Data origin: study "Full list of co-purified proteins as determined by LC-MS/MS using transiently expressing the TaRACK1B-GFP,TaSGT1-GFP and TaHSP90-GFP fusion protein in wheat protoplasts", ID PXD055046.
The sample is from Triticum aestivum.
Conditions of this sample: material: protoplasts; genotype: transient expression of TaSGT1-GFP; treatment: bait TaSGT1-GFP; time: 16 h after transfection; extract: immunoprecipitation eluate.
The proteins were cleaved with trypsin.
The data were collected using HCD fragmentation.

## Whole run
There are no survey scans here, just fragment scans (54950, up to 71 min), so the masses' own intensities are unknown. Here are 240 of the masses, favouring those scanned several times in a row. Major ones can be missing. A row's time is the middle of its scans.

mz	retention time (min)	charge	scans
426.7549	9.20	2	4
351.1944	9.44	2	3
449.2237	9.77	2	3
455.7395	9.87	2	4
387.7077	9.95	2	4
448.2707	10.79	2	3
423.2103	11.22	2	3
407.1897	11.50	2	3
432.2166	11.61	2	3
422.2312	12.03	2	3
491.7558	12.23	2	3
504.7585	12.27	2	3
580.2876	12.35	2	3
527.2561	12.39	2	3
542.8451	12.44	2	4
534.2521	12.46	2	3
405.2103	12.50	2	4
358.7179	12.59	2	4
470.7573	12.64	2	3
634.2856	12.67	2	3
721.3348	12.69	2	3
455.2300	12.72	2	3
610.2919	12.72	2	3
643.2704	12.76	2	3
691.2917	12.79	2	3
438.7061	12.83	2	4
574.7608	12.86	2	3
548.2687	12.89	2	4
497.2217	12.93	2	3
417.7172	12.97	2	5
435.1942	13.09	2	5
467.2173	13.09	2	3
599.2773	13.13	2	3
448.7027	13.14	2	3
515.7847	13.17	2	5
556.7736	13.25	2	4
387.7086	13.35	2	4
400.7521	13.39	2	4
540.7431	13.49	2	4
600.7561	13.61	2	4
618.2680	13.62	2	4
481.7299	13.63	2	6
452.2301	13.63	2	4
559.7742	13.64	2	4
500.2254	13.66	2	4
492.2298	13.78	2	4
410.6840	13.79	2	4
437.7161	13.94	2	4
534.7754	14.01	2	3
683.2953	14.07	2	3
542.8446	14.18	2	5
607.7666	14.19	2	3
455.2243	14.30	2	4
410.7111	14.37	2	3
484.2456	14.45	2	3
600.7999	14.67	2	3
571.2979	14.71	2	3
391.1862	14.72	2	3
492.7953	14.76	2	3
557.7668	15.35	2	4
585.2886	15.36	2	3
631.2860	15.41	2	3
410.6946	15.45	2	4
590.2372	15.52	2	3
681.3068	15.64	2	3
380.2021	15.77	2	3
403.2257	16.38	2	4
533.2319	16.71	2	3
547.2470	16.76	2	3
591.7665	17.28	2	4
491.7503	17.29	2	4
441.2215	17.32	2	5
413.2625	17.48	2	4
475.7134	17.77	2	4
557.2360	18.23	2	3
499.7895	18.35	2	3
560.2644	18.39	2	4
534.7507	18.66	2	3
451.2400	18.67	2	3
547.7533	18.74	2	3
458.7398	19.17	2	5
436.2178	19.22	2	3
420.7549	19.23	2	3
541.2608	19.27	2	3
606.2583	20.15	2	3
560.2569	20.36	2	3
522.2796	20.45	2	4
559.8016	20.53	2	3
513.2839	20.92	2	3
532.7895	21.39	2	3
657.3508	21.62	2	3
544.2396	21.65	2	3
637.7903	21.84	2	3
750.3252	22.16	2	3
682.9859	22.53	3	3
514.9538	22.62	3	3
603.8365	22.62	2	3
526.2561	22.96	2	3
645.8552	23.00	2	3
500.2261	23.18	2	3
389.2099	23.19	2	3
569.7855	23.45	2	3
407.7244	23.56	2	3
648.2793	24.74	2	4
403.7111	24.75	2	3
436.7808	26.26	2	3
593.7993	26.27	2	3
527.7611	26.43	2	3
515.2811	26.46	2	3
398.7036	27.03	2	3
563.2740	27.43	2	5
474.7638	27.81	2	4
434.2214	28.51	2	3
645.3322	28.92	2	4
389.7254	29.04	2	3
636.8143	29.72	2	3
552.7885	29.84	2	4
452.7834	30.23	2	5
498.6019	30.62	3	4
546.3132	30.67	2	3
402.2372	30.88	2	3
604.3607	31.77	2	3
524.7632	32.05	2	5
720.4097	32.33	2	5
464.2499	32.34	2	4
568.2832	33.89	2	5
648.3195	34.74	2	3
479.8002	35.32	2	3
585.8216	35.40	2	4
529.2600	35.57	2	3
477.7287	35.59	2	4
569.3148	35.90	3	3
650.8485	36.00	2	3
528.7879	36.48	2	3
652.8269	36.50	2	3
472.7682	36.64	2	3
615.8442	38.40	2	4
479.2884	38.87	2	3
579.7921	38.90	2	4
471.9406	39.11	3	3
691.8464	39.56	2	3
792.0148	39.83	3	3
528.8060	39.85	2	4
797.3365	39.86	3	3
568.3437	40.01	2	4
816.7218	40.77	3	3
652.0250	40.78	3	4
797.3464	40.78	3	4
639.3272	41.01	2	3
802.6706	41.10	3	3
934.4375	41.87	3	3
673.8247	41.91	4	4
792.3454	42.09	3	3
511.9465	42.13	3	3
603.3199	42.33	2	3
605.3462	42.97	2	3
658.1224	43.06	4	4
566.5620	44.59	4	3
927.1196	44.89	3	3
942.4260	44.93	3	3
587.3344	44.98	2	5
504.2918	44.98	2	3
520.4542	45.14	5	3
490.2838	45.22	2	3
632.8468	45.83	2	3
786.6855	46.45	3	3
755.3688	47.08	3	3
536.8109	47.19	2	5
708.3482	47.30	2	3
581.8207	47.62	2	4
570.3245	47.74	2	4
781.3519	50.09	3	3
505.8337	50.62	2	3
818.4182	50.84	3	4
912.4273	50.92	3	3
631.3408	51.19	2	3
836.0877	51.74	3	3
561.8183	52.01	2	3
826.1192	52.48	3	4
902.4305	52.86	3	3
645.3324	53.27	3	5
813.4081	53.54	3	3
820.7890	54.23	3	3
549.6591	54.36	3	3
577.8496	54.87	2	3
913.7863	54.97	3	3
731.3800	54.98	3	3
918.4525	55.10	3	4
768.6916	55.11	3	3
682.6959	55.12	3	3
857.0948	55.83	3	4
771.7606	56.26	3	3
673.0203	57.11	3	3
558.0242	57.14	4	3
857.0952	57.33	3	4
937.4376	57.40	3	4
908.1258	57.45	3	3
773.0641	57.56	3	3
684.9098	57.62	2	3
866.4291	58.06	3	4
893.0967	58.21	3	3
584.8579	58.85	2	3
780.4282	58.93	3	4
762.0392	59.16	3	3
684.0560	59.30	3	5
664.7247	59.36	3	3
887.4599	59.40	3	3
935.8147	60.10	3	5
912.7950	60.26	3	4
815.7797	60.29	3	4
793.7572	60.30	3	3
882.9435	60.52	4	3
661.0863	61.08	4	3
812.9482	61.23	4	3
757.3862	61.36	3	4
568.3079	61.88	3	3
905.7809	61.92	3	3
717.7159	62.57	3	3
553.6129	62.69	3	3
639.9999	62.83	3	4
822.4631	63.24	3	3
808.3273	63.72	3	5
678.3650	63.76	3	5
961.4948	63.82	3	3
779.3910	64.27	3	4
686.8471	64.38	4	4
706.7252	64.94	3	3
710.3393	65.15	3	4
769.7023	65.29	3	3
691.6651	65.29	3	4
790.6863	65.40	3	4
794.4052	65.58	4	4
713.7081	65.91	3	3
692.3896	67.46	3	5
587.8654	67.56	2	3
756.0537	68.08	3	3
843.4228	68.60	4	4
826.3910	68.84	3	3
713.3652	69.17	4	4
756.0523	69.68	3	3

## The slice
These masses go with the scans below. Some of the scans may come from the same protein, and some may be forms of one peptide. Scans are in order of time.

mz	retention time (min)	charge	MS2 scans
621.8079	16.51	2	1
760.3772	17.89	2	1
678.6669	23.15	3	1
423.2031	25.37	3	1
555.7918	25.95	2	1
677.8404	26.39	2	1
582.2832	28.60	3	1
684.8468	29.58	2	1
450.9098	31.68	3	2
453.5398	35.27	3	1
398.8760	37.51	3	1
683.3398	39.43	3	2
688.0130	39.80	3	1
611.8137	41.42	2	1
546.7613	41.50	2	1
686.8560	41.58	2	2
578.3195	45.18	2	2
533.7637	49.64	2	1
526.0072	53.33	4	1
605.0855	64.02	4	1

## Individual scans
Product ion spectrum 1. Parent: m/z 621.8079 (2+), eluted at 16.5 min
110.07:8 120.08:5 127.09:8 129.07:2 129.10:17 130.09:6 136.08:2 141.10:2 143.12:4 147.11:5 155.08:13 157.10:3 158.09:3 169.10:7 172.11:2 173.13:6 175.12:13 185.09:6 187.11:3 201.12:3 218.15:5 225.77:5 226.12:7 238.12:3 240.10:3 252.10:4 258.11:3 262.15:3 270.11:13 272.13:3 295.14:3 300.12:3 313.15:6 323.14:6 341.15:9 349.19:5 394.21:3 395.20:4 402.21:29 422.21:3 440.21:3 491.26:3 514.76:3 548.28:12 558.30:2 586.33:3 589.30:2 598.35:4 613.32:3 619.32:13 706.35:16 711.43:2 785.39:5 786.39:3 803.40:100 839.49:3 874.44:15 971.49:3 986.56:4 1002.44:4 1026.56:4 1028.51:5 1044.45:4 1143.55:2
Peptide call: VDGPAPSAGGTASR
ID confidence: secure
Could also be: none close
Assignments:
110.07 8 n/a
120.08 5 n/a
127.09 8 int(GP-CO)
129.07 2 int(AG)
129.10 17 n/a
130.09 6 n/a
136.08 2 n/a
141.10 2 int(PA-CO)
143.12 4 n/a
147.11 5 n/a
155.08 13 int(GP)
157.10 3 int(PS-CO)
158.09 3 y1-NH3
169.10 7 int(PA)
172.11 2 n/a
173.13 6 n/a
175.12 13 y1
185.09 6 int(PS)
187.11 3 a2
201.12 3 n/a
218.15 5 n/a
225.77 5 n/a
226.12 7 int(GPA)
238.12 3 n/a
240.10 3 n/a
252.10 4 n/a
258.11 3 n/a
262.15 3 y2
270.11 13 int(DGP)
272.13 3 b3
295.14 3 n/a
300.12 3 n/a
313.15 6 int(PSAG)
323.14 6 n/a
341.15 9 int(DGPA)
349.19 5 n/a
394.21 3 n/a
395.20 4 n/a
402.21 29 y9 2+
422.21 3 b5-H2O
440.21 3 b5
491.26 3 y5
514.76 3 y12 2+
548.28 12 y6
558.30 2 n/a
586.33 3 n/a
589.30 2 n/a
598.35 4 n/a
613.32 3 n/a
619.32 13 y7
706.35 16 y8
711.43 2 n/a
785.39 5 y9-H2O
786.39 3 y9-NH3
803.40 100 y9
839.49 3 n/a
874.44 15 y10
971.49 3 y11
986.56 4 n/a
1002.44 4 n/a
1026.56 4 n/a
1028.51 5 y12
1044.45 4 n/a
1143.55 2 y13

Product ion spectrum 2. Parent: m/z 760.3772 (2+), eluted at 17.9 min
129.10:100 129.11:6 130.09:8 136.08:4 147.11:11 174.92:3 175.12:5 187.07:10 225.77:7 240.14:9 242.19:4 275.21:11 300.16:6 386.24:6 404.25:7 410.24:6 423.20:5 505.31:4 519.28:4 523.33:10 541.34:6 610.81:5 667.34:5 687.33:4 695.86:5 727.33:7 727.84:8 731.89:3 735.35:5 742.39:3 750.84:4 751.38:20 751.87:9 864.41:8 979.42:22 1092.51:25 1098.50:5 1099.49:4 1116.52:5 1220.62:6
Peptide call: EGLKLDESEDEKK
ID confidence: secure
Could also be: none close
Assignments:
129.10 100 y1-H2O
129.11 6 n/a
130.09 8 y1-NH3
136.08 4 n/a
147.11 11 y1
174.92 3 n/a
175.12 5 n/a
187.07 10 b2
225.77 7 n/a
240.14 9 n/a
242.19 4 int(LK)
275.21 11 y2
300.16 6 b3
386.24 6 y3-H2O
404.25 7 y3
410.24 6 b4-H2O
423.20 5 n/a
505.31 4 n/a
519.28 4 y4
523.33 10 b5-H2O
541.34 6 b5
610.81 5 y10 2+
667.34 5 y11 2+
687.33 4 b12 2+
695.86 5 y12 2+
727.33 7 n/a
727.84 8 n/a
731.89 3 n/a
735.35 5 y6
742.39 3 n/a
750.84 4 n/a
751.38 20 parent-H2O 2+
751.87 9 parent-NH3 2+
864.41 8 y7
979.42 22 y8
1092.51 25 y9
1098.50 5 b10-H2O
1099.49 4 b10-NH3
1116.52 5 b10
1220.62 6 y10

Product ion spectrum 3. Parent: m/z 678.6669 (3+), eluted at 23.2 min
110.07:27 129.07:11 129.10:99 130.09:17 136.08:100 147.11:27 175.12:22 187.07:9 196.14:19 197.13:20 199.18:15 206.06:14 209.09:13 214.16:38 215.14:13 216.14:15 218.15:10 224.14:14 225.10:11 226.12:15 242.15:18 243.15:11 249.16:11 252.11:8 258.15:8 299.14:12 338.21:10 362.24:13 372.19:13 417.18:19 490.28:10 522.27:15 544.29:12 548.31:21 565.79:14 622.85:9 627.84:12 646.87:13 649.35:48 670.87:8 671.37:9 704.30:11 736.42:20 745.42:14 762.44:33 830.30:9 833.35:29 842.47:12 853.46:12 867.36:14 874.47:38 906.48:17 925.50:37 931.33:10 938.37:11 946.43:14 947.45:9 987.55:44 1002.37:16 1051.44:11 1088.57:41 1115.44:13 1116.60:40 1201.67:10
Peptide call: M[+15.9949]KEGQNEIYYITGESKK
ID confidence: secure
Could also be: none close
Assignments:
110.07 27 n/a
129.07 11 n/a
129.10 99 y1-H2O
130.09 17 y1-NH3
136.08 100 imm(Y)
147.11 27 y1
175.12 22 n/a
187.07 9 n/a
196.14 19 n/a
197.13 20 n/a
199.18 15 n/a
206.06 14 n/a
209.09 13 n/a
214.16 38 n/a
215.14 13 n/a
216.14 15 n/a
218.15 10 n/a
224.14 14 n/a
225.10 11 n/a
226.12 15 n/a
242.15 18 n/a
243.15 11 n/a
249.16 11 n/a
252.11 8 n/a
258.15 8 n/a
299.14 12 n/a
338.21 10 n/a
362.24 13 y3
372.19 13 n/a
417.18 19 b7 2+
490.28 10 n/a
522.27 15 n/a
544.29 12 n/a
548.31 21 y5
565.79 14 n/a
622.85 9 n/a
627.84 12 n/a
646.87 13 n/a
649.35 48 y6
670.87 8 n/a
671.37 9 n/a
704.30 11 b6
736.42 20 n/a
745.42 14 n/a
762.44 33 y7
830.30 9 n/a
833.35 29 b7
842.47 12 n/a
853.46 12 n/a
867.36 14 n/a
874.47 38 n/a
906.48 17 n/a
925.50 37 y8
931.33 10 n/a
938.37 11 n/a
946.43 14 b8
947.45 9 n/a
987.55 44 n/a
1002.37 16 n/a
1051.44 11 n/a
1088.57 41 y9
1115.44 13 n/a
1116.60 40 n/a
1201.67 10 n/a

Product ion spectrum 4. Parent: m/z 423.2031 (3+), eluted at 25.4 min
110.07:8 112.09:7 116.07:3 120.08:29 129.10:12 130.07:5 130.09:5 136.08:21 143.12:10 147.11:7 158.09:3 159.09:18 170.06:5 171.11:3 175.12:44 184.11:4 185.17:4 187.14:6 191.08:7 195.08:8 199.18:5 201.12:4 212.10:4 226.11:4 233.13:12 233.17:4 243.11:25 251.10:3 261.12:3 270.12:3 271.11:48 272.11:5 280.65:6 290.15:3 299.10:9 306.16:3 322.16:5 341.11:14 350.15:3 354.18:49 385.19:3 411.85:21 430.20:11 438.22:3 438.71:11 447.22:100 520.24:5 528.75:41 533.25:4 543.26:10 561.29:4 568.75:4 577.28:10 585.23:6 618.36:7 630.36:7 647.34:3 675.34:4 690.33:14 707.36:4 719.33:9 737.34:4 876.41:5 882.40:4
Peptide call: NPYWFNRDR
ID confidence: secure
Could also be: none close
Assignments:
110.07 8 n/a
112.09 7 imm(R-NH3)
116.07 3 n/a
120.08 29 imm(F)
129.10 12 n/a
130.07 5 n/a
130.09 5 n/a
136.08 21 imm(Y)
143.12 10 n/a
147.11 7 n/a
158.09 3 y1-NH3
159.09 18 imm(W)
170.06 5 n/a
171.11 3 n/a
175.12 44 y1
184.11 4 a2
185.17 4 n/a
187.14 6 n/a
191.08 7 n/a
195.08 8 b2-NH3
199.18 5 n/a
201.12 4 n/a
212.10 4 b2
226.11 4 n/a
233.13 12 int(PY-CO)
233.17 4 n/a
243.11 25 n/a
251.10 3 n/a
261.12 3 int(PY)
270.12 3 n/a
271.11 48 n/a
272.11 5 n/a
280.65 6 y4 2+
290.15 3 y2
299.10 9 n/a
306.16 3 n/a
322.16 5 int(YW-CO)
341.11 14 n/a
350.15 3 int(YW)
354.18 49 y5 2+
385.19 3 y8 3+
411.85 21 n/a
430.20 11 n/a
438.22 3 y6-H2O 2+
438.71 11 y6-NH3 2+
447.22 100 y6 2+
520.24 5 y7-NH3 2+
528.75 41 y7 2+
533.25 4 int(FNRD)
543.26 10 y4-NH3
561.29 4 n/a
568.75 4 n/a
577.28 10 y8 2+
585.23 6 n/a
618.36 7 n/a
630.36 7 n/a
647.34 3 n/a
675.34 4 n/a
690.33 14 y5-NH3
707.36 4 y5
719.33 9 n/a
737.34 4 n/a
876.41 5 y6-NH3
882.40 4 n/a

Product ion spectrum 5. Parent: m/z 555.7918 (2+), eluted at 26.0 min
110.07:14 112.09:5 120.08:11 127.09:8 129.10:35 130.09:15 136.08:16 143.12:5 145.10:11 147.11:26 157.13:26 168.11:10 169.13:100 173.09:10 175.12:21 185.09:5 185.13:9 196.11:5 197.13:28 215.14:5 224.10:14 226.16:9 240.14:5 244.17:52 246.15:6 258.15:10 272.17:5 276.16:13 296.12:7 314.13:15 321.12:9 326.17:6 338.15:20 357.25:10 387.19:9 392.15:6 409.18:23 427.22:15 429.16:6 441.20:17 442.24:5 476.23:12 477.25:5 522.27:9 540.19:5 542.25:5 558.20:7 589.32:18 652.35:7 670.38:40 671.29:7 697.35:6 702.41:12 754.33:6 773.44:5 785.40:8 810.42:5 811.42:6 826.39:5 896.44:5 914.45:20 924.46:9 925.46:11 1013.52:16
Peptide call: none found

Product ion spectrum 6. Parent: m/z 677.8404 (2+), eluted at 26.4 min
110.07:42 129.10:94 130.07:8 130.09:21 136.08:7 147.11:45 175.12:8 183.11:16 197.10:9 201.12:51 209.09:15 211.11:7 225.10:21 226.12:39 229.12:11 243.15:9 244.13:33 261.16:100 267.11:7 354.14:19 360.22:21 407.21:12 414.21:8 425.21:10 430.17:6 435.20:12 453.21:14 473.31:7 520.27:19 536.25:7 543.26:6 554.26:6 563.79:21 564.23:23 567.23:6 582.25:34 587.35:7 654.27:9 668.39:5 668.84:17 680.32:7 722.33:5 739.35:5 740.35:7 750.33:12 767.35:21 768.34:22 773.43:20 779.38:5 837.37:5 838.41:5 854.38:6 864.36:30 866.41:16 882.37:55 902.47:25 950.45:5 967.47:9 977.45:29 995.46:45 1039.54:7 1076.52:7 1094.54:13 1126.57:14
Peptide call: EVSHEWNLVNK
ID confidence: secure
Could also be: none close
Assignments:
110.07 42 imm(H)
129.10 94 y1-H2O
130.07 8 n/a
130.09 21 y1-NH3
136.08 7 n/a
147.11 45 y1
175.12 8 n/a
183.11 16 n/a
197.10 9 int(SH-CO)
201.12 51 a2
209.09 15 n/a
211.11 7 b2-H2O
225.10 21 int(SH)
226.12 39 n/a
229.12 11 b2
243.15 9 y2-H2O
244.13 33 y2-NH3
261.16 100 y2
267.11 7 int(HE)
354.14 19 int(SHE)
360.22 21 y3
407.21 12 n/a
414.21 8 int(WNL)
425.21 10 a4
430.17 6 int(EWN)
435.20 12 b4-H2O
453.21 14 b4
473.31 7 y4
520.27 19 y8 2+
536.25 7 n/a
543.26 6 int(EWNL)
554.26 6 a5
563.79 21 y9 2+
564.23 23 b5-H2O
567.23 6 int(HEWN)
582.25 34 b5
587.35 7 y5
654.27 9 n/a
668.39 5 n/a
668.84 17 parent-H2O 2+
680.32 7 n/a
722.33 5 n/a
739.35 5 n/a
740.35 7 n/a
750.33 12 b6-H2O
767.35 21 n/a
768.34 22 b6
773.43 20 y6
779.38 5 n/a
837.37 5 n/a
838.41 5 n/a
854.38 6 a7
864.36 30 b7-H2O
866.41 16 n/a
882.37 55 b7
902.47 25 y7
950.45 5 n/a
967.47 9 a8
977.45 29 b8-H2O
995.46 45 b8
1039.54 7 y8
1076.52 7 b9-H2O
1094.54 13 b9
1126.57 14 y9

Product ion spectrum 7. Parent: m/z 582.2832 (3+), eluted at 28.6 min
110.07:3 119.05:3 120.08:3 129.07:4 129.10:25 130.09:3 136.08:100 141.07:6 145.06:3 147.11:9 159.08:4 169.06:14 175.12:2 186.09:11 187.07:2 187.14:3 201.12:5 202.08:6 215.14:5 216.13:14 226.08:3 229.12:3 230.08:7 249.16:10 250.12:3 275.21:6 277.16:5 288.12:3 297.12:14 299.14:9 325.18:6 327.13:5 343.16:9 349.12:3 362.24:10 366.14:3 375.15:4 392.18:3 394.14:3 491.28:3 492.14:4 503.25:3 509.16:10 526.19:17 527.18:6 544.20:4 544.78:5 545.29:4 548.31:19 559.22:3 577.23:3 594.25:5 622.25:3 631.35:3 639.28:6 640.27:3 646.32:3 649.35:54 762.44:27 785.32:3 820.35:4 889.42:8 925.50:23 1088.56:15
Peptide call: EGQNDIYYITGESKK
ID confidence: secure
Could also be: none close
Assignments:
110.07 3 n/a
119.05 3 n/a
120.08 3 n/a
129.07 4 n/a
129.10 25 y1-H2O
130.09 3 y1-NH3
136.08 100 imm(Y)
141.07 6 n/a
145.06 3 n/a
147.11 9 y1
159.08 4 a2
169.06 14 b2-H2O
175.12 2 n/a
186.09 11 int(GQ)
187.07 2 b2
187.14 3 int(IT-CO)
201.12 5 int(DI-CO)
202.08 6 int(ND-CO)
215.14 5 int(IT)
216.13 14 int(SK)
226.08 3 n/a
229.12 3 int(DI)
230.08 7 int(ND)
249.16 10 int(IY-CO)
250.12 3 n/a
275.21 6 y2
277.16 5 int(IY)
288.12 3 int(TGE)
297.12 14 b3-H2O
299.14 9 int(YY-CO)
325.18 6 y6 2+
327.13 5 int(YY)
343.16 9 int(NDI)
349.12 3 n/a
362.24 10 y3
366.14 3 n/a
375.15 4 int(TGES)
392.18 3 int(DIY)
394.14 3 n/a
491.28 3 y4
492.14 4 n/a
503.25 3 n/a
509.16 10 n/a
526.19 17 b5-H2O
527.18 6 n/a
544.20 4 b5
544.78 5 y9 2+
545.29 4 n/a
548.31 19 y5
559.22 3 n/a
577.23 3 n/a
594.25 5 n/a
622.25 3 n/a
631.35 3 y6-H2O
639.28 6 b6-H2O
640.27 3 b6-NH3
646.32 3 n/a
649.35 54 y6
762.44 27 y7
785.32 3 n/a
820.35 4 b7
889.42 8 n/a
925.50 23 y8
1088.56 15 y9

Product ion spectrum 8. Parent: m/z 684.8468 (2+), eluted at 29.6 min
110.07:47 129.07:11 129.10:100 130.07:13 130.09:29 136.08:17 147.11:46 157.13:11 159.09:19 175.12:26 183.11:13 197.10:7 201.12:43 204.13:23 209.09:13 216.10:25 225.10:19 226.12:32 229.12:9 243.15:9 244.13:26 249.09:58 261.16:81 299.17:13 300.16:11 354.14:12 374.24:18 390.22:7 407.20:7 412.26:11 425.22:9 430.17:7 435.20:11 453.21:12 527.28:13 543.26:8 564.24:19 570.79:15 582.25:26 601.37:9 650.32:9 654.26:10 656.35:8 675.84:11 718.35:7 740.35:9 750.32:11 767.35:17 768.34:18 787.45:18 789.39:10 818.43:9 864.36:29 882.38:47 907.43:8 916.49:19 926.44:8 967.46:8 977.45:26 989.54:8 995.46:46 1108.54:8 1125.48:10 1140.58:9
Peptide call: EVSHEWNLINK
ID confidence: secure
Could also be: none close
Assignments:
110.07 47 imm(H)
129.07 11 n/a
129.10 100 y1-H2O
130.07 13 n/a
130.09 29 y1-NH3
136.08 17 n/a
147.11 46 y1
157.13 11 n/a
159.09 19 imm(W)
175.12 26 n/a
183.11 13 n/a
197.10 7 int(SH-CO)
201.12 43 a2
204.13 23 n/a
209.09 13 n/a
216.10 25 n/a
225.10 19 int(SH)
226.12 32 n/a
229.12 9 b2
243.15 9 y2-H2O
244.13 26 y2-NH3
249.09 58 n/a
261.16 81 y2
299.17 13 n/a
300.16 11 n/a
354.14 12 int(SHE)
374.24 18 y3
390.22 7 n/a
407.20 7 n/a
412.26 11 n/a
425.22 9 a4
430.17 7 int(EWN)
435.20 11 b4-H2O
453.21 12 b4
527.28 13 y8 2+
543.26 8 int(EWNL)
564.24 19 b5-H2O
570.79 15 y9 2+
582.25 26 b5
601.37 9 y5
650.32 9 n/a
654.26 10 n/a
656.35 8 n/a
675.84 11 parent-H2O 2+
718.35 7 n/a
740.35 9 n/a
750.32 11 b6-H2O
767.35 17 n/a
768.34 18 b6
787.45 18 y6
789.39 10 n/a
818.43 9 n/a
864.36 29 b7-H2O
882.38 47 b7
907.43 8 n/a
916.49 19 y7
926.44 8 n/a
967.46 8 a8
977.45 26 b8-H2O
989.54 8 n/a
995.46 46 b8
1108.54 8 b9
1125.48 10 n/a
1140.58 9 y9

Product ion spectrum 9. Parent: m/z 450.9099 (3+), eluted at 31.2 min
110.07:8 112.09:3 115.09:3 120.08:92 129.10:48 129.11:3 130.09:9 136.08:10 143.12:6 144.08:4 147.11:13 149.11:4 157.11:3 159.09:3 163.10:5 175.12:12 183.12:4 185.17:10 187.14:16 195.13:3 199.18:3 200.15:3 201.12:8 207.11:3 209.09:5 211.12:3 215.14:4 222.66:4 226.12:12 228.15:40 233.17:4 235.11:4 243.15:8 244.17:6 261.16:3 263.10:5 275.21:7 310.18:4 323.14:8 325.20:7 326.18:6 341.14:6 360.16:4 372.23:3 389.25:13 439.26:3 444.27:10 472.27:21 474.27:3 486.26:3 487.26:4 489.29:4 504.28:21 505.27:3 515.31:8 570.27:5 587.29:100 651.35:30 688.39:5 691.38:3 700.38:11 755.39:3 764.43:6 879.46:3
Peptide call: RAPFDLFDNKK
ID confidence: secure
Could also be: none close
Assignments:
110.07 8 n/a
112.09 3 imm(R-NH3)
115.09 3 n/a
120.08 92 imm(F)
129.10 48 y1-H2O
129.11 3 a1
130.09 9 y1-NH3
136.08 10 n/a
143.12 6 n/a
144.08 4 n/a
147.11 13 y1
149.11 4 n/a
157.11 3 n/a
159.09 3 n/a
163.10 5 b3 2+
175.12 12 n/a
183.12 4 n/a
185.17 10 n/a
187.14 16 n/a
195.13 3 y3 2+
199.18 3 n/a
200.15 3 a2
201.12 8 n/a
207.11 3 n/a
209.09 5 n/a
211.12 3 b2-NH3
215.14 4 n/a
222.66 4 n/a
226.12 12 n/a
228.15 40 b2
233.17 4 int(LF-CO)
235.11 4 int(FD-CO)
243.15 8 int(NK)
244.17 6 n/a
261.16 3 int(LF)
263.10 5 int(FD)
275.21 7 y2
310.18 4 n/a
323.14 8 n/a
325.20 7 b3
326.18 6 y5 2+
341.14 6 n/a
360.16 4 int(PFD)
372.23 3 y3-NH3
389.25 13 y3
439.26 3 n/a
444.27 10 a4
472.27 21 b4
474.27 3 n/a
486.26 3 y4-H2O
487.26 4 y4-NH3
489.29 4 n/a
504.28 21 y4
505.27 3 n/a
515.31 8 n/a
570.27 5 b5-NH3
587.29 100 b5
651.35 30 y5
688.39 5 n/a
691.38 3 n/a
700.38 11 b6
755.39 3 n/a
764.43 6 y6
879.46 3 y7

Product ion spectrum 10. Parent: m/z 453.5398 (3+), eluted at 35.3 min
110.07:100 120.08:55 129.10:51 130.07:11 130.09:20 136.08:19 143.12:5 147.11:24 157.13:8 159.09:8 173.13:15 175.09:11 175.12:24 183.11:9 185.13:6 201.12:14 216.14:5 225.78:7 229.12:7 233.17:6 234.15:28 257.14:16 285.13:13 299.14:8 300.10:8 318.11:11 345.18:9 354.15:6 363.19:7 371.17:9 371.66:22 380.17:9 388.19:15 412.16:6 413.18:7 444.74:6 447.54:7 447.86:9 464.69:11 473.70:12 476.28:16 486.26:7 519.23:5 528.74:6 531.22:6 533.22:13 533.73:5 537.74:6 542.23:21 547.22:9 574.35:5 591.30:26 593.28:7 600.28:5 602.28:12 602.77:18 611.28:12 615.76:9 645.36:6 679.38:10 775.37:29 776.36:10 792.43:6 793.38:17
Peptide call: no confident match

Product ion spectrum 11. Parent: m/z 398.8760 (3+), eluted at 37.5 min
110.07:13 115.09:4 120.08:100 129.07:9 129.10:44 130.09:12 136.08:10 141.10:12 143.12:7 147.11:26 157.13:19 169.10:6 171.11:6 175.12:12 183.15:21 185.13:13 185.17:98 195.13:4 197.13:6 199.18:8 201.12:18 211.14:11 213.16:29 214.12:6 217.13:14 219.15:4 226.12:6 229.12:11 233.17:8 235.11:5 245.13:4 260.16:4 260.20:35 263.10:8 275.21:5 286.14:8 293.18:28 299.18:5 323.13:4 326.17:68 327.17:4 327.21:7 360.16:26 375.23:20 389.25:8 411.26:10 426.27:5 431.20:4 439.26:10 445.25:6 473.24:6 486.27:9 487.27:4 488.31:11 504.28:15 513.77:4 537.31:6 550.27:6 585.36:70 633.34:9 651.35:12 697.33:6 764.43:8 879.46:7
Against scan 9, this peptide measures about 156.10 Da lighter. Shared peaks include that scan's y1, y2, y3, y3 2+, y4, y5, y6 and y7. Moved by the same mass: that scan's b3 to 169.10 (b2 here), b5 to 431.20 (b4 here).
Peptide call: APFDLFDNKK
ID confidence: secure
Could also be: none close
Assignments:
110.07 13 n/a
115.09 4 n/a
120.08 100 imm(F)
129.07 9 n/a
129.10 44 y1-H2O
130.09 12 y1-NH3
136.08 10 n/a
141.10 12 a2
143.12 7 n/a
147.11 26 y1
157.13 19 n/a
169.10 6 b2
171.11 6 n/a
175.12 12 n/a
183.15 21 n/a
185.13 13 n/a
185.17 98 n/a
195.13 4 y3 2+
197.13 6 n/a
199.18 8 n/a
201.12 18 n/a
211.14 11 n/a
213.16 29 n/a
214.12 6 n/a
217.13 14 n/a
219.15 4 n/a
226.12 6 n/a
229.12 11 n/a
233.17 8 n/a
235.11 5 n/a
245.13 4 n/a
260.16 4 n/a
260.20 35 n/a
263.10 8 n/a
275.21 5 y2
286.14 8 n/a
293.18 28 n/a
299.18 5 n/a
323.13 4 n/a
326.17 68 n/a
327.17 4 n/a
327.21 7 n/a
360.16 26 int(PFD)
375.23 20 n/a
389.25 8 y3
411.26 10 n/a
426.27 5 n/a
431.20 4 b4
439.26 10 n/a
445.25 6 n/a
473.24 6 int(PFDL)
486.27 9 y4-H2O
487.27 4 n/a
488.31 11 n/a
504.28 15 y4
513.77 4 y8 2+
537.31 6 n/a
550.27 6 n/a
585.36 70 n/a
633.34 9 y5-H2O
651.35 12 y5
697.33 6 n/a
764.43 8 y6
879.46 7 y7

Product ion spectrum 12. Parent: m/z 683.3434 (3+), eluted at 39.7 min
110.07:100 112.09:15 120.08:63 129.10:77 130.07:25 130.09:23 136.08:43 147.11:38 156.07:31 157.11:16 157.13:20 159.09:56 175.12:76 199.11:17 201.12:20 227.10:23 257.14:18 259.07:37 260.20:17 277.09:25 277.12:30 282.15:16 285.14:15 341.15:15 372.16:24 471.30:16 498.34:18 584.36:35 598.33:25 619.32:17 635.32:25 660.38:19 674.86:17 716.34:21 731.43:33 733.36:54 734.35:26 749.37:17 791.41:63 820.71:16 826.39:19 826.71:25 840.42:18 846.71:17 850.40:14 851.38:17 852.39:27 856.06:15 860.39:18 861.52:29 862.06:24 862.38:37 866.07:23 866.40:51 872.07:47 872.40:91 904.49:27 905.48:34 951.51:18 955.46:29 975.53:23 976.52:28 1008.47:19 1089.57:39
Peptide call: KTM[+15.9949]EINPENAIMDELRK
ID confidence: secure
Could also be: none close
Assignments:
110.07 100 n/a
112.09 15 imm(R-NH3)
120.08 63 n/a
129.10 77 y1-H2O
130.07 25 n/a
130.09 23 y1-NH3
136.08 43 n/a
147.11 38 y1
156.07 31 n/a
157.11 16 n/a
157.13 20 n/a
159.09 56 n/a
175.12 76 n/a
199.11 17 n/a
201.12 20 n/a
227.10 23 n/a
257.14 18 n/a
259.07 37 n/a
260.20 17 n/a
277.09 25 n/a
277.12 30 n/a
282.15 16 n/a
285.14 15 n/a
341.15 15 n/a
372.16 24 n/a
471.30 16 n/a
498.34 18 n/a
584.36 35 n/a
598.33 25 n/a
619.32 17 b5
635.32 25 n/a
660.38 19 n/a
674.86 17 n/a
716.34 21 b6-NH3
731.43 33 n/a
733.36 54 b6
734.35 26 n/a
749.37 17 n/a
791.41 63 y6
820.71 16 n/a
826.39 19 n/a
826.71 25 n/a
840.42 18 n/a
846.71 17 n/a
850.40 14 n/a
851.38 17 n/a
852.39 27 n/a
856.06 15 n/a
860.39 18 n/a
861.52 29 n/a
862.06 24 n/a
862.38 37 n/a
866.07 23 n/a
866.40 51 n/a
872.07 47 n/a
872.40 91 n/a
904.49 27 y7
905.48 34 n/a
951.51 18 n/a
955.46 29 n/a
975.53 23 y8
976.52 28 n/a
1008.47 19 n/a
1089.57 39 y9

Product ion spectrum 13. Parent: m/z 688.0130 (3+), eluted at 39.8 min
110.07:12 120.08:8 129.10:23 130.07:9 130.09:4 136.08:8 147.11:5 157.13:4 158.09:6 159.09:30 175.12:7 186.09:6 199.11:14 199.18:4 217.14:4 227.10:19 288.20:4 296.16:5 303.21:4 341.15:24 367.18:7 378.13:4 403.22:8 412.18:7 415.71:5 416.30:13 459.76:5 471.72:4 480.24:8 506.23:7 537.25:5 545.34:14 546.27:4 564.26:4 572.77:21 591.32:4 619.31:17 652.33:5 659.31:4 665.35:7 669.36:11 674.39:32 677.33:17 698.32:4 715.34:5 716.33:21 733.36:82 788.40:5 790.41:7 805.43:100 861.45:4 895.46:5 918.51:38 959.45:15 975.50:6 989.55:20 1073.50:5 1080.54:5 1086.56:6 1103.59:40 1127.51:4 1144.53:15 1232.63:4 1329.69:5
Peptide call: KTM[+15.9949]EINPENAIMEELRK
ID confidence: secure
Could also be: none close
Assignments:
110.07 12 n/a
120.08 8 n/a
129.10 23 y1-H2O
130.07 9 n/a
130.09 4 y1-NH3
136.08 8 n/a
147.11 5 y1
157.13 4 n/a
158.09 6 int(NA-CO)
159.09 30 n/a
175.12 7 n/a
186.09 6 int(NA)
199.11 14 int(PE-CO)
199.18 4 n/a
217.14 4 n/a
227.10 19 int(PE)
288.20 4 n/a
296.16 5 n/a
303.21 4 y2
341.15 24 int(NPE)
367.18 7 b6 2+
378.13 4 int(TM[+15.9949]E)
403.22 8 y6 2+
412.18 7 int(PENA)
415.71 5 b7 2+
416.30 13 y3
459.76 5 y7 2+
471.72 4 b8-NH3 2+
480.24 8 n/a
506.23 7 b4
537.25 5 b9 2+
545.34 14 y4
546.27 4 n/a
564.26 4 b10-NH3 2+
572.77 21 b10 2+
591.32 4 a5
619.31 17 b5
652.33 5 n/a
659.31 4 n/a
665.35 7 y11 2+
669.36 11 b6-CH4SO
674.39 32 y5
677.33 17 n/a
698.32 4 n/a
715.34 5 b6-H2O
716.33 21 b6-NH3
733.36 82 b6
788.40 5 y6-NH3
790.41 7 n/a
805.43 100 y6
861.45 4 n/a
895.46 5 n/a
918.51 38 y7
959.45 15 b8
975.50 6 n/a
989.55 20 y8
1073.50 5 b9
1080.54 5 b10-CH4SO
1086.56 6 y9-NH3
1103.59 40 y9
1127.51 4 b10-NH3
1144.53 15 b10
1232.63 4 y10
1329.69 5 y11

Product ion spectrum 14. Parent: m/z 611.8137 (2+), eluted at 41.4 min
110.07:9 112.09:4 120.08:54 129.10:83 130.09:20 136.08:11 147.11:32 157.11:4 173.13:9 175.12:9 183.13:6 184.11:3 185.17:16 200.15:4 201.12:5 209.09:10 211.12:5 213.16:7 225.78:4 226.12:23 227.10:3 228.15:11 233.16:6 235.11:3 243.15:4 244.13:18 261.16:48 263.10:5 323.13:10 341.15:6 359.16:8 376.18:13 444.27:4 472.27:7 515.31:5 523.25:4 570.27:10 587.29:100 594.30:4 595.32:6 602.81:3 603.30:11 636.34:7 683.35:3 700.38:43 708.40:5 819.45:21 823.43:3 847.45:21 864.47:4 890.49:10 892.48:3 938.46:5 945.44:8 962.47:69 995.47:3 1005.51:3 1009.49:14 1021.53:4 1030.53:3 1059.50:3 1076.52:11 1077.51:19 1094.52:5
Against scan 9, this peptide measures about 128.10 Da lighter. Shared peaks include that scan's b2, b4, b5, b6 and y1. Moved by the same mass: that scan's y3 to 261.16 (y2 here), y4 to 376.18 (y3 here), y5 to 523.25 (y4 here), y6 to 636.34 (y5 here).
Peptide call: RAPFDLFDNK
ID confidence: secure
Could also be: none close
Assignments:
110.07 9 n/a
112.09 4 imm(R-NH3)
120.08 54 imm(F)
129.10 83 y1-H2O
130.09 20 y1-NH3
136.08 11 n/a
147.11 32 y1
157.11 4 n/a
173.13 9 n/a
175.12 9 n/a
183.13 6 n/a
184.11 3 n/a
185.17 16 n/a
200.15 4 a2
201.12 5 n/a
209.09 10 n/a
211.12 5 b2-NH3
213.16 7 n/a
225.78 4 n/a
226.12 23 n/a
227.10 3 n/a
228.15 11 b2
233.16 6 n/a
235.11 3 n/a
243.15 4 y2-H2O
244.13 18 y2-NH3
261.16 48 y2
263.10 5 int(FD)
323.13 10 n/a
341.15 6 n/a
359.16 8 y3-NH3
376.18 13 y3
444.27 4 a4
472.27 7 b4
515.31 5 n/a
523.25 4 y4
570.27 10 b5-NH3
587.29 100 b5
594.30 4 n/a
595.32 6 n/a
602.81 3 parent-H2O 2+
603.30 11 parent-NH3 2+
636.34 7 y5
683.35 3 b6-NH3
700.38 43 b6
708.40 5 n/a
819.45 21 a7
823.43 3 n/a
847.45 21 b7
864.47 4 n/a
890.49 10 n/a
892.48 3 n/a
938.46 5 n/a
945.44 8 b8-NH3
962.47 69 b8
995.47 3 n/a
1005.51 3 n/a
1009.49 14 n/a
1021.53 4 n/a
1030.53 3 n/a
1059.50 3 b9-NH3
1076.52 11 b9
1077.51 19 n/a
1094.52 5 n/a

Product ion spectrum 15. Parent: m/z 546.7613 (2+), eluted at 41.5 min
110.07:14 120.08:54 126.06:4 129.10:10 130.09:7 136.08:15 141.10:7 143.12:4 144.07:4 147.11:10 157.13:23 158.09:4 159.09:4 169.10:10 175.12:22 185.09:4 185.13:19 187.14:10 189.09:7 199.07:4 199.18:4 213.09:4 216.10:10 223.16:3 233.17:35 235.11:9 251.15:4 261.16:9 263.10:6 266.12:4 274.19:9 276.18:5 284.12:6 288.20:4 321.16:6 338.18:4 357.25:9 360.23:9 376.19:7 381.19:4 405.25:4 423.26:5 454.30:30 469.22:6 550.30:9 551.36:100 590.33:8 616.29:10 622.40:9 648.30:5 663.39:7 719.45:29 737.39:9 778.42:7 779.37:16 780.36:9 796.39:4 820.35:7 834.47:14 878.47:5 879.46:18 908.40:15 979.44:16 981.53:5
Peptide call: no reliable match

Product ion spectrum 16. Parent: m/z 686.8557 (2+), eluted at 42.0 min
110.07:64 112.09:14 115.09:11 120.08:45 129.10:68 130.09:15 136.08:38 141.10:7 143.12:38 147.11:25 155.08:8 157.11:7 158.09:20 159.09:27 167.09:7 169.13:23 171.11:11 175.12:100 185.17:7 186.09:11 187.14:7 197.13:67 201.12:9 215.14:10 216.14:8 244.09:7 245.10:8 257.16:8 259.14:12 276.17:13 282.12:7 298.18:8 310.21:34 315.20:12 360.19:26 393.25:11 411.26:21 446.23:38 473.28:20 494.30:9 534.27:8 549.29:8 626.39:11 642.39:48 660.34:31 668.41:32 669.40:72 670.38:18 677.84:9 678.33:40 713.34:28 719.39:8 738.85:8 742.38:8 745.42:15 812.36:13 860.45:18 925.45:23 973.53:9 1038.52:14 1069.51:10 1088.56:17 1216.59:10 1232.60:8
Peptide call: GAGVDIDAGTELVR
ID confidence: probable
Could also be: none close
Assignments:
110.07 64 n/a
112.09 14 imm(R-NH3)
115.09 11 n/a
120.08 45 n/a
129.10 68 n/a
130.09 15 n/a
136.08 38 n/a
141.10 7 n/a
143.12 38 n/a
147.11 25 n/a
155.08 8 n/a
157.11 7 y1-H2O
158.09 20 a3
159.09 27 n/a
167.09 7 n/a
169.13 23 n/a
171.11 11 n/a
175.12 100 y1
185.17 7 n/a
186.09 11 b3
187.14 7 n/a
197.13 67 n/a
201.12 9 n/a
215.14 10 n/a
216.14 8 n/a
244.09 7 n/a
245.10 8 n/a
257.16 8 y2-NH3
259.14 12 n/a
276.17 13 n/a
282.12 7 n/a
298.18 8 n/a
310.21 34 n/a
315.20 12 n/a
360.19 26 n/a
393.25 11 n/a
411.26 21 n/a
446.23 38 n/a
473.28 20 n/a
494.30 9 n/a
534.27 8 n/a
549.29 8 n/a
626.39 11 n/a
642.39 48 n/a
660.34 31 n/a
668.41 32 n/a
669.40 72 n/a
670.38 18 n/a
677.84 9 n/a
678.33 40 parent-NH3 2+
713.34 28 n/a
719.39 8 n/a
738.85 8 n/a
742.38 8 n/a
745.42 15 y7
812.36 13 n/a
860.45 18 y8
925.45 23 n/a
973.53 9 y9
1038.52 14 n/a
1069.51 10 n/a
1088.56 17 y10
1216.59 10 n/a
1232.60 8 n/a

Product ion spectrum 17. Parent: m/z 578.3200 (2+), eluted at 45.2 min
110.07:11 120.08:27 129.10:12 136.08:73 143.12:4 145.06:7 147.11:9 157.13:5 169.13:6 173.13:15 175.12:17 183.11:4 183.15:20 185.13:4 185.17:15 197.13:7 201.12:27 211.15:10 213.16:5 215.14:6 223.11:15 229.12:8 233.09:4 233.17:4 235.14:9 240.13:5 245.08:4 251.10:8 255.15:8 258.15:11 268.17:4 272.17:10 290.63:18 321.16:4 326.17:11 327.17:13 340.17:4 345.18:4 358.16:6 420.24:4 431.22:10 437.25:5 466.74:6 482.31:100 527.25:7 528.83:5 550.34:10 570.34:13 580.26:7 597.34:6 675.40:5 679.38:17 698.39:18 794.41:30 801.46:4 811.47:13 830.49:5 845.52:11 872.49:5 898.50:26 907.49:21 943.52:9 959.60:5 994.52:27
Peptide call: SGLSLTDPLPR
ID confidence: secure
Could also be: none close
Assignments:
110.07 11 n/a
120.08 27 n/a
129.10 12 n/a
136.08 73 n/a
143.12 4 n/a
145.06 7 b2
147.11 9 n/a
157.13 5 n/a
169.13 6 n/a
173.13 15 n/a
175.12 17 y1
183.11 4 n/a
183.15 20 n/a
185.13 4 n/a
185.17 15 n/a
197.13 7 n/a
201.12 27 n/a
211.15 10 n/a
213.16 5 n/a
215.14 6 n/a
223.11 15 n/a
229.12 8 n/a
233.09 4 n/a
233.17 4 n/a
235.14 9 n/a
240.13 5 b3-H2O
245.08 4 n/a
251.10 8 n/a
255.15 8 y2-NH3
258.15 11 b3
268.17 4 n/a
272.17 10 y2
290.63 18 n/a
321.16 4 n/a
326.17 11 int(DPL)
327.17 13 b4-H2O
340.17 4 n/a
345.18 4 b4
358.16 6 n/a
420.24 4 n/a
431.22 10 n/a
437.25 5 n/a
466.74 6 n/a
482.31 100 y4
527.25 7 n/a
528.83 5 n/a
550.34 10 n/a
570.34 13 n/a
580.26 7 n/a
597.34 6 y5
675.40 5 n/a
679.38 17 n/a
698.39 18 y6
794.41 30 n/a
801.46 4 n/a
811.47 13 y7
830.49 5 n/a
845.52 11 n/a
872.49 5 n/a
898.50 26 y8
907.49 21 n/a
943.52 9 n/a
959.60 5 n/a
994.52 27 n/a

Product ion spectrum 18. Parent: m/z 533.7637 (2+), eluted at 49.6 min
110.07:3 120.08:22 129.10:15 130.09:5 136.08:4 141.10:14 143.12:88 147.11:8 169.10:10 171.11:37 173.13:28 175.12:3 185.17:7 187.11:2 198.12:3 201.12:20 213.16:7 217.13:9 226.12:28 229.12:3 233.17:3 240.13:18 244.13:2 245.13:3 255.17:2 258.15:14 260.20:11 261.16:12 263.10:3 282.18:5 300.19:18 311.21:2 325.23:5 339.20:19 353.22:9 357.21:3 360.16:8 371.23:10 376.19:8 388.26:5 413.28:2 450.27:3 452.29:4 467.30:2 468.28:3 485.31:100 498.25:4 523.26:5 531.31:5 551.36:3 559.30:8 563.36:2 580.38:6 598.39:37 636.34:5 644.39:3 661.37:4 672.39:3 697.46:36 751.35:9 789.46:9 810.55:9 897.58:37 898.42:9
Relative to scan 11, the neutral mass is about 128.09 Da lighter. The peaks in common include that scan's b2 and y1. Moved by the same mass: that scan's y3 to 261.16 (y2 here), y4 to 376.19 (y3 here), y5 to 523.26 (y4 here), y6 to 636.34 (y5 here), y7 to 751.35 (y6 here).
Peptide call: APFDLFDNK
ID confidence: probable
Could also be: none close
Assignments:
110.07 3 n/a
120.08 22 imm(F)
129.10 15 y1-H2O
130.09 5 y1-NH3
136.08 4 n/a
141.10 14 a2
143.12 88 n/a
147.11 8 y1
169.10 10 b2
171.11 37 n/a
173.13 28 n/a
175.12 3 n/a
185.17 7 n/a
187.11 2 n/a
198.12 3 n/a
201.12 20 n/a
213.16 7 n/a
217.13 9 n/a
226.12 28 n/a
229.12 3 n/a
233.17 3 n/a
240.13 18 n/a
244.13 2 y2-NH3
245.13 3 n/a
255.17 2 n/a
258.15 14 n/a
260.20 11 n/a
261.16 12 y2
263.10 3 n/a
282.18 5 n/a
300.19 18 n/a
311.21 2 n/a
325.23 5 n/a
339.20 19 n/a
353.22 9 n/a
357.21 3 n/a
360.16 8 n/a
371.23 10 n/a
376.19 8 y3
388.26 5 n/a
413.28 2 n/a
450.27 3 n/a
452.29 4 n/a
467.30 2 n/a
468.28 3 n/a
485.31 100 n/a
498.25 4 y8 2+
523.26 5 y4
531.31 5 n/a
551.36 3 n/a
559.30 8 n/a
563.36 2 n/a
580.38 6 n/a
598.39 37 n/a
636.34 5 y5
644.39 3 n/a
661.37 4 n/a
672.39 3 n/a
697.46 36 n/a
751.35 9 y6
789.46 9 n/a
810.55 9 n/a
897.58 37 n/a
898.42 9 y7
Apparently also in the isolation window: AVSLVLPQLK, charge 2, m/z 534.34; its peaks: 171.11 -> b2, 258.15 -> b3, 260.20 -> y2, 371.23 -> b4, 388.26 -> y3, 485.31 -> y4, 598.39 -> y5, 697.46 -> y6, 810.55 -> y7, 897.58 -> y8

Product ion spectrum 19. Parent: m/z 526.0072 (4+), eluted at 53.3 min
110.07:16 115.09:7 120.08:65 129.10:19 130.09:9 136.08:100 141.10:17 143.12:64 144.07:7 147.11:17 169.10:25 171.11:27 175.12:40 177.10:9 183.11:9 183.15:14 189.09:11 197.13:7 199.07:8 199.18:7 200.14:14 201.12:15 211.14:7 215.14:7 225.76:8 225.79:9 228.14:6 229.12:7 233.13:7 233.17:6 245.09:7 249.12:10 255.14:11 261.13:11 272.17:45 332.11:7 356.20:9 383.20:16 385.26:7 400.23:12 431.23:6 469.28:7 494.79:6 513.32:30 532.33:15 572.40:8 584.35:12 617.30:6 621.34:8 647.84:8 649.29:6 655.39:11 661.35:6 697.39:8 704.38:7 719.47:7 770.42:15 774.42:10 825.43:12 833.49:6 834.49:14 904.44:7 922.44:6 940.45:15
Peptide call: none found

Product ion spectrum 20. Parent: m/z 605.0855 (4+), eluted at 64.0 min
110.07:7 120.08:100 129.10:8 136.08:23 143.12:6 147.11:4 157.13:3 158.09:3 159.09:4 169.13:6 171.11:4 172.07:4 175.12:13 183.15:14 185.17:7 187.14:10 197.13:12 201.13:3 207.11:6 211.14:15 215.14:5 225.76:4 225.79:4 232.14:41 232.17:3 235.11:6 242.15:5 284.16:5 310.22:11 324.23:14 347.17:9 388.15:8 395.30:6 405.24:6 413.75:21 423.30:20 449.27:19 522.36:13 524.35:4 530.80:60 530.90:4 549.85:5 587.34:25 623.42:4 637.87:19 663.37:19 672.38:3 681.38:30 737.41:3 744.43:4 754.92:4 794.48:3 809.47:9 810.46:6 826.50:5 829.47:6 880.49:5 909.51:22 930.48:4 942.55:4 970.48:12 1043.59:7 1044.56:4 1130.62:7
Peptide call: VPIIVTGNDFSTLYAPLIRDGR
ID confidence: secure
Could also be: none close
Assignments:
110.07 7 n/a
120.08 100 imm(F)
129.10 8 n/a
136.08 23 imm(Y)
143.12 6 n/a
147.11 4 n/a
157.13 3 n/a
158.09 3 y1-NH3
159.09 4 n/a
169.13 6 a2
171.11 4 n/a
172.07 4 int(GN)
175.12 13 y1
183.15 14 int(PI-CO)
185.17 7 n/a
187.14 10 int(TL-CO)
197.13 12 b2
201.13 3 int(VT)
207.11 6 int(FS-CO)
211.14 15 int(PI)
215.14 5 int(TL)
225.76 4 n/a
225.79 4 n/a
232.14 41 y2
232.17 3 n/a
235.11 6 int(FS)
242.15 5 n/a
284.16 5 n/a
310.22 11 b3
324.23 14 int(PII)
347.17 9 y3
388.15 8 int(TGND)
395.30 6 a4
405.24 6 y7-NH3 2+
413.75 21 y7 2+
423.30 20 b4
449.27 19 y8 2+
522.36 13 b5
524.35 4 n/a
530.80 60 y9 2+
530.90 4 n/a
549.85 5 n/a
587.34 25 y10 2+
623.42 4 b6
637.87 19 y11 2+
663.37 19 n/a
672.38 3 y12-H2O 2+
681.38 30 y12 2+
737.41 3 n/a
744.43 4 n/a
754.92 4 y13 2+
794.48 3 b8
809.47 9 y7-NH3
810.46 6 n/a
826.50 5 y7
829.47 6 n/a
880.49 5 y8-NH3
909.51 22 b9
930.48 4 n/a
942.55 4 n/a
970.48 12 n/a
1043.59 7 n/a
1044.56 4 n/a
1130.62 7 n/a

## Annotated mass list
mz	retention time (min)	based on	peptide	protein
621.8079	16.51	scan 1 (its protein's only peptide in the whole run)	VDGPAPSAGGTASR	Uncharacterized protein (A0A3B6LVJ5) (rests on one peptide)
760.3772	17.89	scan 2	EGLKLDESEDEKK	Heat shock protein 90 (F4Y595)
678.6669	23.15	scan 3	M[+15.9949]KEGQNEIYYITGESKK	Heat shock protein 90 (F4Y595)
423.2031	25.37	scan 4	NPYWFNRDR	-
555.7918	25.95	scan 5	unlabelled	-
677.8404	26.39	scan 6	EVSHEWNLVNK	Heat shock protein 90 (F4Y595)
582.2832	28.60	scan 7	EGQNDIYYITGESKK	a variant or close relative of Heat shock protein 90 (F4Y595)
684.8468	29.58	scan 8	EVSHEWNLINK	a variant or close relative of Heat shock protein 90 (F4Y595)
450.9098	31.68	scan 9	RAPFDLFDNKK	Heat shock protein 90 (F4Y595)
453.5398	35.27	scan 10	unlabelled	-
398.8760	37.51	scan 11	APFDLFDNKK	Heat shock protein 90 (F4Y595)
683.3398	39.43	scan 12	KTM[+15.9949]EINPENAIMDELRK	Heat shock protein 90 (F4Y595)
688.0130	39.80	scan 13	KTM[+15.9949]EINPENAIMEELRK	a variant or close relative of Heat shock protein 90 (F4Y595)
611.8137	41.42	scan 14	RAPFDLFDNK	Heat shock protein 90 (F4Y595)
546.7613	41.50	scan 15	unlabelled	-
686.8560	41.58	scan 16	GAGVDIDAGTELVR	phosphoribosylformylglycinamidine cyclo-ligase (A0A9R1L3F3)
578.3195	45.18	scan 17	SGLSLTDPLPR	phosphoribosylformylglycinamidine cyclo-ligase (A0A9R1L3F3)
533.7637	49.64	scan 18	APFDLFDNK	Heat shock protein 90 (F4Y595)
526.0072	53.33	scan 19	unlabelled	-
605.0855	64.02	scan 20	VPIIVTGNDFSTLYAPLIRDGR	-

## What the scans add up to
- Scans 2, 3, 6, 7, 8, 9, 11, 12, 13, 14 and 18: 11 peptides of Heat shock protein 90 (LOC543319, F4Y595) or of its close relatives.
- Scans 16 and 17: 2 peptides of phosphoribosylformylglycinamidine cyclo-ligase (CFC21_080678, A0A9R1L3F3). These scans cover residues 67-80 and 247-257 of its 385 residues.